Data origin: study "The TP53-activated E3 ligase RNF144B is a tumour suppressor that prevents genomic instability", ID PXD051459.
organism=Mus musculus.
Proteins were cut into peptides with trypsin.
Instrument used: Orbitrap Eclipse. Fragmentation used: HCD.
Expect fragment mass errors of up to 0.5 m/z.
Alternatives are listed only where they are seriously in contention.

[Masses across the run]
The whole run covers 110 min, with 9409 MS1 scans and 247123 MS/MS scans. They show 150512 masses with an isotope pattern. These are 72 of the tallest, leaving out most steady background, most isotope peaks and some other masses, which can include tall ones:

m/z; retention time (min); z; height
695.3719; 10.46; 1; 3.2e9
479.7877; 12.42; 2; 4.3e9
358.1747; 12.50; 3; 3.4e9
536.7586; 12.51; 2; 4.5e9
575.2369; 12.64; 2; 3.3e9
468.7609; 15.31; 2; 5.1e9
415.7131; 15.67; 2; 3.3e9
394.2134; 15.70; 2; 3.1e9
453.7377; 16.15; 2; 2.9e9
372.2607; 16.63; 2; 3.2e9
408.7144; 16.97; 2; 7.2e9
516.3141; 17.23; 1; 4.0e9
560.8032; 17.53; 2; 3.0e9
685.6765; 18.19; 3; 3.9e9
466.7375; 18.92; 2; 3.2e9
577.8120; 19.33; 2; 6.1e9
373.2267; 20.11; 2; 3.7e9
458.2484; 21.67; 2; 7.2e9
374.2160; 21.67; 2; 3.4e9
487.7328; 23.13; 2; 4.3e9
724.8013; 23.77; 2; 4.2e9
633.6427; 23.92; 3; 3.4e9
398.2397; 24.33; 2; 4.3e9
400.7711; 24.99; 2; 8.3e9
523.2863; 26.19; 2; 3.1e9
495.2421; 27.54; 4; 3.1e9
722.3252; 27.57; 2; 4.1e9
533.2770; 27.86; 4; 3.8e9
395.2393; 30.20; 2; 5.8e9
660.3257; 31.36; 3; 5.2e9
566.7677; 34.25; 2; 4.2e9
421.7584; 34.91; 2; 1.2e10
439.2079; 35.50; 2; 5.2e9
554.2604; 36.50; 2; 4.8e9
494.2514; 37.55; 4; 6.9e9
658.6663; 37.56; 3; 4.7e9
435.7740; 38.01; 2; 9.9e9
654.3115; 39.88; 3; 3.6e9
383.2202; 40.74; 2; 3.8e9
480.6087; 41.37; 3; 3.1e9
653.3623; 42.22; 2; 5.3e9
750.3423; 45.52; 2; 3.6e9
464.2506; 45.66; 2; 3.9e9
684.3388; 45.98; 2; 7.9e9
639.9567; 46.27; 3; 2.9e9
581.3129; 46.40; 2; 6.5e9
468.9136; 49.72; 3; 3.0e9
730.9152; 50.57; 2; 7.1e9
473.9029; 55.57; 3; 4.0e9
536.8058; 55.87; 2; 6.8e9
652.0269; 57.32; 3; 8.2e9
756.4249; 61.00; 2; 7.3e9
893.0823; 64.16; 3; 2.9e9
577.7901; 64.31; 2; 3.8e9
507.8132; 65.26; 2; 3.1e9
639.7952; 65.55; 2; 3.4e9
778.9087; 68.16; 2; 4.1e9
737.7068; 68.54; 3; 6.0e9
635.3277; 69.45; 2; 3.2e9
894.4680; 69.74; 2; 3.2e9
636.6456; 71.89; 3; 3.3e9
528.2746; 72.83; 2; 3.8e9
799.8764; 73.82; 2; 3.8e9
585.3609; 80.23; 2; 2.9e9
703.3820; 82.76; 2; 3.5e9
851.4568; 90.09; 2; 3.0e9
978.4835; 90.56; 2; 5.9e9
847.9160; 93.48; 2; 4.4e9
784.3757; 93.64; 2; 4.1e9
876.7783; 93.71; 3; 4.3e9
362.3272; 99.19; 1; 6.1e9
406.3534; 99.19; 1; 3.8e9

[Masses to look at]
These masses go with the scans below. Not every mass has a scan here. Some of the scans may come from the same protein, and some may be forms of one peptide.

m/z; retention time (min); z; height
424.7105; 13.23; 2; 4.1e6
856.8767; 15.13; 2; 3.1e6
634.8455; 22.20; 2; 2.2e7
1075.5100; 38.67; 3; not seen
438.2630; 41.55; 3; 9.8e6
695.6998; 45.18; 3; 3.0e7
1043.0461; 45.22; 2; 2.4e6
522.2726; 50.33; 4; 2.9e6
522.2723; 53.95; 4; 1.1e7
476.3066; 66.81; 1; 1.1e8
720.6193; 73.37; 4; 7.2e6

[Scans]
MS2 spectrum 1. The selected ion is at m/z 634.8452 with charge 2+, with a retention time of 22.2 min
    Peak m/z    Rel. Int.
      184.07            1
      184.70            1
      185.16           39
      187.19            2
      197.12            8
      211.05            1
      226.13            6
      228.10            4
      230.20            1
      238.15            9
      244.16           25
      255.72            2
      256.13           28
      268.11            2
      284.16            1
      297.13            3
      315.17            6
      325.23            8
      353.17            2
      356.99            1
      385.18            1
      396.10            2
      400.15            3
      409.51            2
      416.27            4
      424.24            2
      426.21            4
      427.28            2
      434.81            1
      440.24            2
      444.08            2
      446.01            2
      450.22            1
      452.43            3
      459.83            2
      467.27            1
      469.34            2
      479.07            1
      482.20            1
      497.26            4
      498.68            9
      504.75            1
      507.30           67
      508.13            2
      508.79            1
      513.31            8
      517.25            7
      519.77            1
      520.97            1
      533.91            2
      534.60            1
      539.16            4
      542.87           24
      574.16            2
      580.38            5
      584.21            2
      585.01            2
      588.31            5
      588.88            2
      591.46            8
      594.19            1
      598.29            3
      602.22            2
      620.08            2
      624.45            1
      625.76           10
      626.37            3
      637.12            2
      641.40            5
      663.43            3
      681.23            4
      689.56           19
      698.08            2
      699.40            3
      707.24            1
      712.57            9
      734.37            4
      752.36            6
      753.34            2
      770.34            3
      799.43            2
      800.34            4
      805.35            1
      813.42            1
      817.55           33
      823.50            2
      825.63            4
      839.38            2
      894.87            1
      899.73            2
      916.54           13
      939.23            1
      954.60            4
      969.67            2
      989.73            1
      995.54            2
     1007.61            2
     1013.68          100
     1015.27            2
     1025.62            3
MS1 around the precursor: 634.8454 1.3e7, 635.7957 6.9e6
Fragment matches: {"b2+": 185.16, "y2-H2O+": 226.13, "a3+": 228.10, "b3-H2O+": 238.15, "y2+": 244.16, "b3+": 256.13, "y3-H2O+": 297.13, "y3+": 315.17, "a4+": 325.23, "b4+": 353.17, "y4+": 416.27, "a5+": 424.24, "b5+": 452.43, "y10++": 507.30, "y5+": 517.25, "y11++": 542.87, "b6+": 580.38, "y6+": 588.31, "y12++": 591.46, "prec-H2O++": 625.76, "b7-H2O+": 663.43, "b7+": 681.23, "y7+": 689.56, "b8-H2O+": 734.37, "b8+": 752.36, "b8+ iso1": 753.34, "y8-NH3+": 800.34, "y8+": 817.55, "y9+": 916.54, "b10+": 954.60, "b11-H2O+": 1007.61, "y10+": 1013.68, "b11+": 1025.62}
Peptide call: SPAPVQTATTAPK - high, 99%

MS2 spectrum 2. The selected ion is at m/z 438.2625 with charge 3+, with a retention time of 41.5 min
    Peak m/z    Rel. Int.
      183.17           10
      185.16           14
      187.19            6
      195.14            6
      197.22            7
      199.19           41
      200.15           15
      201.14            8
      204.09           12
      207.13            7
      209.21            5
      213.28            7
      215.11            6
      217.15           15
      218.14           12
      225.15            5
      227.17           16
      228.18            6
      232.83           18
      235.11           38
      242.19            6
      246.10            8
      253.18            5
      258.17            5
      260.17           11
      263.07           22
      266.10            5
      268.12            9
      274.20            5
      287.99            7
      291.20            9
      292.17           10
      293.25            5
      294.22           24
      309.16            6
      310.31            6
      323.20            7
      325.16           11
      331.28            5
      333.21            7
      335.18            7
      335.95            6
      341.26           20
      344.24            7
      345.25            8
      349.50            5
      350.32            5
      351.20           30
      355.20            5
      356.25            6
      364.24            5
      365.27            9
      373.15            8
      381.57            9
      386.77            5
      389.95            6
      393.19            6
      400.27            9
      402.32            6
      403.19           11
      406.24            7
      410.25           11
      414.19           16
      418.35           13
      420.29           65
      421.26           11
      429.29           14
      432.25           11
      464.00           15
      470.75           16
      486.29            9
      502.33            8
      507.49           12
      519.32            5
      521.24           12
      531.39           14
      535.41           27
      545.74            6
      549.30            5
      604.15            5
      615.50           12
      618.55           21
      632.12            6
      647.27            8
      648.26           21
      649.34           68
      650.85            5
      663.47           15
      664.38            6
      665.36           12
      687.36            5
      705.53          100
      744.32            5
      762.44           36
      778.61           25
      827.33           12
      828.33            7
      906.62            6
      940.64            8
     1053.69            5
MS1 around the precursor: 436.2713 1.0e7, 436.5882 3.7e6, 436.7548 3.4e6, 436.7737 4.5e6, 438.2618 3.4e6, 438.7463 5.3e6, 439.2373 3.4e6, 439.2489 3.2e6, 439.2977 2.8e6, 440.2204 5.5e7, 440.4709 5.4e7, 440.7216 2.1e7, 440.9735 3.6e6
Fragment matches: {"b4++": 232.83, "y2+": 260.17, "b5++": 268.12, "b2+": 294.22, "y3+": 373.15, "b7++": 414.19, "b8++": 470.75, "y4+": 486.29, "b5+": 535.41, "y5+": 615.50, "y6+": 778.61, "b7+": 827.33, "b7+ iso1": 828.33, "y8+": 906.62, "b8+": 940.64, "b9+": 1053.69}
Peptide call: RHLGAYELLLK - high, 99%

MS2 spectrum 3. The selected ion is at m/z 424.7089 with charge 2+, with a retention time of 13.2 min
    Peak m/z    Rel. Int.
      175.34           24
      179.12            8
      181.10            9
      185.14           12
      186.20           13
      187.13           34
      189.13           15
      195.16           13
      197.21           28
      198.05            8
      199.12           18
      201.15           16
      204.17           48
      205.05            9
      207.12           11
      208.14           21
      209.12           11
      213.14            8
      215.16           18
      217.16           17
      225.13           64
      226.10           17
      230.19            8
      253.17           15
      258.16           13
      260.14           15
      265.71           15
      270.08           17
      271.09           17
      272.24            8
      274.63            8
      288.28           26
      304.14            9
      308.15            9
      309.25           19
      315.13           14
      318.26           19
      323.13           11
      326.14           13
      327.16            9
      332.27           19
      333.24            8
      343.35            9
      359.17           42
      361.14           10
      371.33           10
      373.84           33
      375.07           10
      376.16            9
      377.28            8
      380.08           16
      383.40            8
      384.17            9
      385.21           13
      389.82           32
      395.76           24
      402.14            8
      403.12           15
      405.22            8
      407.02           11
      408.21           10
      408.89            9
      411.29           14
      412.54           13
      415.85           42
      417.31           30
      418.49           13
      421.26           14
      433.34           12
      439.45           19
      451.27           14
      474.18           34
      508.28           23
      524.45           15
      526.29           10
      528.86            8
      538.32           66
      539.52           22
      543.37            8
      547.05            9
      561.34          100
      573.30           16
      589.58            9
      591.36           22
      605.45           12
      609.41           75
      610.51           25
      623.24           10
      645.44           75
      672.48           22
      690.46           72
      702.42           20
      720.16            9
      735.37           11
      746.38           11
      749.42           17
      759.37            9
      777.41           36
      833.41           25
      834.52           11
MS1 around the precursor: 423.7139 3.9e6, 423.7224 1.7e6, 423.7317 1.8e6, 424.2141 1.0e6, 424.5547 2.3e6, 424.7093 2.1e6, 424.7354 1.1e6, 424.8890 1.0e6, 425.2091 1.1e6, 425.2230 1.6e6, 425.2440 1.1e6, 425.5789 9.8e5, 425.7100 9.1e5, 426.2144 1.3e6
Fragment matches: {"a3+": 260.14, "y2+ or b3+": 288.28, "y3+": 359.17, "prec-H2O++": 415.85, "y4+": 474.18, "y5+": 561.34, "y6+": 690.46, "y7+": 777.41}
Peptide call: ASESDALR - high, 99%

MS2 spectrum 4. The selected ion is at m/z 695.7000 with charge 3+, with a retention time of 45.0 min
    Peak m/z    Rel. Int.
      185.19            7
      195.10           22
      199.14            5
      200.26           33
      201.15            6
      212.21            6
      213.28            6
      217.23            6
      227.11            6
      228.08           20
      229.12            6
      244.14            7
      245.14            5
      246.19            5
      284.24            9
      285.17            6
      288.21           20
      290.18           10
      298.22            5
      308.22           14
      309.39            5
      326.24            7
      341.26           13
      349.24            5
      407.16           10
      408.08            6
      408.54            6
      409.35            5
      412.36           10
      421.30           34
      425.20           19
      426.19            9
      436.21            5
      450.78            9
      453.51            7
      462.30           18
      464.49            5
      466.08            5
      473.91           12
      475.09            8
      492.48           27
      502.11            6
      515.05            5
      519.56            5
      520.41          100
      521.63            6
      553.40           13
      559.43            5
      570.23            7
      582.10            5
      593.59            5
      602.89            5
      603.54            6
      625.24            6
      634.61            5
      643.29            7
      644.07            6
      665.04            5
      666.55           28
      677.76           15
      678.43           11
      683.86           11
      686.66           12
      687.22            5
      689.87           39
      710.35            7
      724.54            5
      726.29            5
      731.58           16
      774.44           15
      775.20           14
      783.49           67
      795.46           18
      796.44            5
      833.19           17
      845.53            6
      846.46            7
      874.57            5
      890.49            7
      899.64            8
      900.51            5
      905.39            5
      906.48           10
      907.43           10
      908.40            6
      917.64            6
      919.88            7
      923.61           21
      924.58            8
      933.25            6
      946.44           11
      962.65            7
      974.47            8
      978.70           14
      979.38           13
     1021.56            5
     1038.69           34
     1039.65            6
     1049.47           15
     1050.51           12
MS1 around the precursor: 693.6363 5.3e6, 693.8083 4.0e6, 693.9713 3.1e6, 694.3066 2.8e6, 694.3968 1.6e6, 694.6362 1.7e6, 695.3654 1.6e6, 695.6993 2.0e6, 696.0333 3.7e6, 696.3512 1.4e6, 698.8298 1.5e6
Fragment matches: {"b2+": 195.10, "y2+": 288.21, "b3-H2O+": 290.18, "b3+": 308.22, "b4+": 421.30, "y3+": 425.20, "y7++": 462.30, "b9++": 473.91, "b5+": 520.41, "y4+": 553.40, "y5+": 666.55, "y11++": 677.76, "prec-H2O+++": 689.87, "b7+": 731.58, "y13++": 783.49, "y6+": 795.46, "y6+ iso1": 796.44, "y14++": 833.19, "b8+": 845.53, "y7-NH3+": 906.48, "y7+": 923.61, "y7+ iso1": 924.58, "b9+ or y16++": 946.44, "y8+": 1038.69, "y8+ iso1": 1039.65}
Peptide call: HGLLVPNNTTDQELQHIR - high, 99%

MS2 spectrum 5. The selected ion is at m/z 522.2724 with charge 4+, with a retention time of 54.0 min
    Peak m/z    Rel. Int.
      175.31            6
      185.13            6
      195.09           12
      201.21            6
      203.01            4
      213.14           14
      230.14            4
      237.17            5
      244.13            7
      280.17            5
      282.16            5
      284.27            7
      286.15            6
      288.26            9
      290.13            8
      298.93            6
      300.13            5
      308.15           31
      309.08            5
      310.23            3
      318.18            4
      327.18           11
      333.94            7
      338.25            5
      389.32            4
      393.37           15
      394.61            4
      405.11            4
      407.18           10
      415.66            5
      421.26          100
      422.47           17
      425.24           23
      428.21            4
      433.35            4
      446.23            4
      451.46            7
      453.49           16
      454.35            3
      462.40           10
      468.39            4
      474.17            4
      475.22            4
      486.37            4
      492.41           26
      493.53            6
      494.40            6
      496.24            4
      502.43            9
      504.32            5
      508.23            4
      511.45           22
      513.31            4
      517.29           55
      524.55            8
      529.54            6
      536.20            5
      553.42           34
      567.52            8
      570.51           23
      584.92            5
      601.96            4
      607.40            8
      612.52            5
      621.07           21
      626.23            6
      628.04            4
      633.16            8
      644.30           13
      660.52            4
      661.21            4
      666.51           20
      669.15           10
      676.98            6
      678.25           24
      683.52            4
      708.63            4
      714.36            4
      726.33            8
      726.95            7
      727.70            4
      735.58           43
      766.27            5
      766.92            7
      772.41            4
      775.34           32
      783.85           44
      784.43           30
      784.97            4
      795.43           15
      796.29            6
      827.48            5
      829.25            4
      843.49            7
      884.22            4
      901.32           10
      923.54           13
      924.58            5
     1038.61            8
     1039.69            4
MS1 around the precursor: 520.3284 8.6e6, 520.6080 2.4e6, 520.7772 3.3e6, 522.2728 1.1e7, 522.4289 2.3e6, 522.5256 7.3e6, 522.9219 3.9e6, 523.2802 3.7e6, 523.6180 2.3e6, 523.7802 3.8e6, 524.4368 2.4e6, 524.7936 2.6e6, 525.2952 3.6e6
Compared with scan 4, the neutral mass is about 0.98 Da heavier. The peaks in common include scan 4's y4+, y5+, y6+, y7+, y7++, y8+, y11++ and y13++.
Fragment matches: {"b2+": 195.09, "y3++": 213.14, "a3+": 280.17, "y2+": 288.26, "b3-H2O+": 290.13, "b3+": 308.15, "y3-H2O+": 407.18, "b4+": 421.26, "y3+": 425.24, "y7++": 462.40, "y4+": 553.42, "y9++": 570.51, "y10++": 621.07, "y5+": 666.51, "y11++": 678.25, "b7-NH3+": 714.36, "y12-H2O++": 726.33, "y12++": 735.58, "y13++": 783.85, "y6+": 795.43, "y6+ iso1": 796.29, "y7+": 923.54, "y7+ iso1": 924.58, "y8+": 1038.61, "y8+ iso1": 1039.69}
Peptide call: HGLLVPNN[+0.9840]TTDQELQHIR - medium, 65% or HGLLVPN[+0.9840]NTTDQELQHIR - very low, 30%

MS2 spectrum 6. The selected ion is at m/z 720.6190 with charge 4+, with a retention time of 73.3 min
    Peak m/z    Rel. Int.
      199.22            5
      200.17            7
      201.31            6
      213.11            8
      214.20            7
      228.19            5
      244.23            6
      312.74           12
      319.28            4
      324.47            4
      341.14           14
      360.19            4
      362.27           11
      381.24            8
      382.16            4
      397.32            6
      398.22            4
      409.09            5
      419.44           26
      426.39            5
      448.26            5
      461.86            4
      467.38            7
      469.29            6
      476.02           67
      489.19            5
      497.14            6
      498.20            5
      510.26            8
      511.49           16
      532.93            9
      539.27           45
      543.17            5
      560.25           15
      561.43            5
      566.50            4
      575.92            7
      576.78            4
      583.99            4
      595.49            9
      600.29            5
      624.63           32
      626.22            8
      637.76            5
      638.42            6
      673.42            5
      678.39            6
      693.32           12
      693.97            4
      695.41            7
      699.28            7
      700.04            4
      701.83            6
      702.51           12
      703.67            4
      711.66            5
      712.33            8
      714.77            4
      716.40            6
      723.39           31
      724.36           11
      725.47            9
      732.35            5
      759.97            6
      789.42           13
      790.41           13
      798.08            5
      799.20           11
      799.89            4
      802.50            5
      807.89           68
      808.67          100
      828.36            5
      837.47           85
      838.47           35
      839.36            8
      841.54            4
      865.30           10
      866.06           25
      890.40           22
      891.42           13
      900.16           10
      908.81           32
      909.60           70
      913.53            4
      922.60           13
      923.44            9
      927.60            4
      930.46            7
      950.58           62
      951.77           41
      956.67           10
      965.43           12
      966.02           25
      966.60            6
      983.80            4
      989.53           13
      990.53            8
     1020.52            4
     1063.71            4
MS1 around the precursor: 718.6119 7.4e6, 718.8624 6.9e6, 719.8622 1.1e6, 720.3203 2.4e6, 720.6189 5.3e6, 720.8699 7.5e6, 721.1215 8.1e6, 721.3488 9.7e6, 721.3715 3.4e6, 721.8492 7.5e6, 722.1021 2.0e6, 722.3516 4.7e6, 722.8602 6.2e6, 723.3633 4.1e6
Fragment matches: {"y2-H2O+": 200.17, "b5++": 312.74, "y3+": 319.28, "b6++": 362.27, "b7++": 419.44, "y4+": 448.26, "b8++": 476.02, "y15+++": 539.27, "y13++": 701.83, "b6+": 723.39, "b6+ iso1": 724.36, "y6+": 732.35, "y7+": 789.42, "y22+++": 790.41, "y15++": 807.89, "b7+": 837.47, "b7+ iso1": 838.47, "y16++": 865.30, "y8+": 890.40, "y8+ iso1": 891.42, "y17-H2O++": 900.16, "y17++ or y25+++": 908.81, "a8+": 922.60, "b8+": 950.58, "b8+ iso1": 951.77, "y18-H2O++": 956.67, "y18++": 965.43, "y9+": 989.53, "y9+ iso1": 990.53, "b9+": 1063.71}
Peptide call: RPQELVNLLSDPDQGVEVTGHFETAK - high, 99%

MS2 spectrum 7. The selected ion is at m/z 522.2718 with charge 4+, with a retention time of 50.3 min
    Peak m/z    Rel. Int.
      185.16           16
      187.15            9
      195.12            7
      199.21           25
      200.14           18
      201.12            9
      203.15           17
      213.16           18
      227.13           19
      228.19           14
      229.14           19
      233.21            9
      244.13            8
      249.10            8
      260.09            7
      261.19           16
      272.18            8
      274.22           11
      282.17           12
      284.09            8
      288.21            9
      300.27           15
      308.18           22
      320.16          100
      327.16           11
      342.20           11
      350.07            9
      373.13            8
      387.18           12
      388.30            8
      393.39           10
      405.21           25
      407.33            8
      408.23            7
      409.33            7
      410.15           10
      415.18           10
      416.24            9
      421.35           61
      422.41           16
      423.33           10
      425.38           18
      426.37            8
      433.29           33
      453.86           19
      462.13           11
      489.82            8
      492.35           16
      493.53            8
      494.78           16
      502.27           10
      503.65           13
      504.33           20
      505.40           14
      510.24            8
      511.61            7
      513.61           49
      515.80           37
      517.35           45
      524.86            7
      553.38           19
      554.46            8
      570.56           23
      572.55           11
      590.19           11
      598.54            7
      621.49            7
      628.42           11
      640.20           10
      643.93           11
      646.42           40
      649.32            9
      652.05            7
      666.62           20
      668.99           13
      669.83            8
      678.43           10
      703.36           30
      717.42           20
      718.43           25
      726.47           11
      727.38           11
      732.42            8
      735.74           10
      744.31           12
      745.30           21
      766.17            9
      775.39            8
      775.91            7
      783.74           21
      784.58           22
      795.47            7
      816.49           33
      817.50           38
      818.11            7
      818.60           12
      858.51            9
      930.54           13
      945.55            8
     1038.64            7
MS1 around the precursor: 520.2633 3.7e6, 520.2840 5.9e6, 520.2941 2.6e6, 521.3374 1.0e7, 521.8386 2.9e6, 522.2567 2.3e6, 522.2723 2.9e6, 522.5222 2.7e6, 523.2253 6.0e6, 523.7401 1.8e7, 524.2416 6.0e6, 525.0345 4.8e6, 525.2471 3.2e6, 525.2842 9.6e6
Against scan 4, the neutral mass is about 0.98 Da heavier. Shared peaks include scan 4's b3+, b4+, y2+, y3+, y4+, y5+, y6+ and y8+.
Fragment matches: {"b2+": 195.12, "y2+": 288.21, "b3+": 308.18, "y3-H2O+": 407.33, "b4+": 421.35, "b4+ iso1": 422.41, "y3+": 425.38, "b10-H2O++": 515.80, "b10++": 524.86, "y4+": 553.38, "y4+ iso1": 554.46, "y9++": 570.56, "b12++": 646.42, "y5+": 666.62, "b7+": 732.42, "y12++": 735.74, "y6+": 795.47, "y8+": 1038.64}
Peptide call: HGLLVPN[+0.9840]NTTDQELQHIR - low, 55% or HGLLVPNN[+0.9840]TTDQELQHIR - very low, 30%

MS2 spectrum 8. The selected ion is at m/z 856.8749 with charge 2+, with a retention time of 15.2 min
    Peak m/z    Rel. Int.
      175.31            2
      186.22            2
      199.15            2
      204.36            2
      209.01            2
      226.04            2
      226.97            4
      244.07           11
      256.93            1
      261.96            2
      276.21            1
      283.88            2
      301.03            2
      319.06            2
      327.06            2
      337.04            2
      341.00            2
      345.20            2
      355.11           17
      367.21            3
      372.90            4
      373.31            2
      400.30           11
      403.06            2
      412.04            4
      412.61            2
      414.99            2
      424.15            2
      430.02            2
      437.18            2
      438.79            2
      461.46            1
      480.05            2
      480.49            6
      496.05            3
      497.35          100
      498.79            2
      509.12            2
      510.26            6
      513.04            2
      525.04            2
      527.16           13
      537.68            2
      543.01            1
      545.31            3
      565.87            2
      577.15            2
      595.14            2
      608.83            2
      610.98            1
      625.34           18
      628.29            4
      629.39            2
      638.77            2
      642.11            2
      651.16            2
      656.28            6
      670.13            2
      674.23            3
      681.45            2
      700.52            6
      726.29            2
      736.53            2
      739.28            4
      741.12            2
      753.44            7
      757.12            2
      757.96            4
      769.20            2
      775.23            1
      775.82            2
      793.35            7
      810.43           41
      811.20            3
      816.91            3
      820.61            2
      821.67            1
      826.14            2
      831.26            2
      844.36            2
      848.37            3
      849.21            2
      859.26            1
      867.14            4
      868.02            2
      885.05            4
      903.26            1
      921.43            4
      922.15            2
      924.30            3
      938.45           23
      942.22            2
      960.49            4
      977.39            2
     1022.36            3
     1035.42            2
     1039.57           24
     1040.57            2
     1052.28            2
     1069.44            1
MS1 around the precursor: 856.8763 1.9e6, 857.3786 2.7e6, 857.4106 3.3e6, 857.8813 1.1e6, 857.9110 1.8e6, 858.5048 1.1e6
Fragment matches: {"b2+": 244.07, "a3+": 345.20, "b3-H2O+": 355.11, "y3+": 400.30, "y4+": 497.35, "b5-H2O+": 527.16, "b5+": 545.31, "y5+": 625.34, "b6-H2O+": 656.28, "b6+": 674.23, "y6+": 753.44, "y7-NH3+": 793.35, "y7+": 810.43, "y8-NH3+": 921.43, "y8+": 938.45, "b9+": 960.49, "y9+": 1039.57, "y9+ iso1": 1040.57}
Peptide call: ENQ[+0.9840]GDETQGQQPPQR - fairly high, 90% or EN[+0.9840]QGDETQGQQPPQR - very low, 10%

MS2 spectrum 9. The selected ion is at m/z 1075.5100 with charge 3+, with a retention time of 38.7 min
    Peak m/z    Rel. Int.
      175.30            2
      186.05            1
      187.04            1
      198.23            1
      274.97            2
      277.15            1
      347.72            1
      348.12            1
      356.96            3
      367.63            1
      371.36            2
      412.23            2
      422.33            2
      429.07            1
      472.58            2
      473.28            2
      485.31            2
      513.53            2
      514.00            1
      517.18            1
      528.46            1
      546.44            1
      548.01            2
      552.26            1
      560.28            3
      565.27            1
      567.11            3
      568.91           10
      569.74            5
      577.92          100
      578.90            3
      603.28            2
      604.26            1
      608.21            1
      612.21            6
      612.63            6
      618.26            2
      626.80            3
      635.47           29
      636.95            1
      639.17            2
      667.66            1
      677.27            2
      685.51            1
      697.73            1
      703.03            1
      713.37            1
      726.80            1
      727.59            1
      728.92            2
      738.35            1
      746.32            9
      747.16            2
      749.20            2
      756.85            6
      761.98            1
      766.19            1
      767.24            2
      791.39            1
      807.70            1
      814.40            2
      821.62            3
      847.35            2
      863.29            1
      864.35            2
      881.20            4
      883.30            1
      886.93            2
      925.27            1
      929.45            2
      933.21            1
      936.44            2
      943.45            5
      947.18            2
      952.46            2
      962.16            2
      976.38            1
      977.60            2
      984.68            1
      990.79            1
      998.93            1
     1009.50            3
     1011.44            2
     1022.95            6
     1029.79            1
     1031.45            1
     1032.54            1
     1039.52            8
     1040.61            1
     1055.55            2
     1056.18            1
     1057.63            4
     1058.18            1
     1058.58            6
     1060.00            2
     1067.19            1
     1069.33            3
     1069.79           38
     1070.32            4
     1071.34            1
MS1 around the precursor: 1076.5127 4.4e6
Fragment matches: {"y1+": 175.30, "y6++": 356.96, "y11-H2O++": 568.91, "y11++": 577.92, "y12++": 635.47, "b6+": 746.32, "b6+ iso1": 747.16, "y17++": 886.93, "y18++": 936.44, "y10-NH3+": 1009.50, "b9+": 1039.52, "b9+ iso1": 1040.61, "prec-H2O+++": 1069.79}
Peptide call: RPQYSNPPVQGEVMEGADN[+0.9840]QGAGEQGRPVR - fairly high, 85%

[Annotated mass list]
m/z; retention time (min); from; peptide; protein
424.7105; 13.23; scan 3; ASESDALR; Eif4g3
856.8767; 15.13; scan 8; ENQ[+0.9840]GDETQGQQPPQR (site uncertain); Ybx1
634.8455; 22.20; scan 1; SPAPVQTATTAPK; Eif4g3
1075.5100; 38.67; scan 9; RPQYSNPPVQGEVMEGADN[+0.9840]QGAGEQGRPVR; Ybx1
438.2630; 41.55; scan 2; RHLGAYELLLK; ITIH4 of Bos taurus, a contaminant
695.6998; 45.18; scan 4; HGLLVPNNTTDQELQHIR; Eif6
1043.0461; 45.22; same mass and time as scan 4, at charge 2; HGLLVPNNTTDQELQHIR; Eif6
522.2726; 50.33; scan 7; HGLLVPN[+0.9840]NTTDQELQHIR (site uncertain); Eif6
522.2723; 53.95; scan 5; HGLLVPNN[+0.9840]TTDQELQHIR (site uncertain); Eif6
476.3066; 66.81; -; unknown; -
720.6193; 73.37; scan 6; RPQELVNLLSDPDQGVEVTGHFETAK; ITIH4 of Bos taurus, a contaminant

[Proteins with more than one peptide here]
- Scans 1 and 3: 2 peptides of Eukaryotic translation initiation factor 4 gamma 3 (Eif4g3, Q80XI3). These scans cover residues 490-502 and 1080-1087 of its 1579 residues.
- Scans 2 and 6: 2 peptides of Inter-alpha-trypsin inhibitor heavy chain H4 (ITIH4, Q3T052, Bos taurus), a common contaminant. These scans cover residues 153-163 and 738-763 of its 916 residues.
- Scans 8 and 9: 2 peptides of Y-box-binding protein 1 (Ybx1, P62960). These scans cover residues 203-232 and 263-277 of its 322 residues.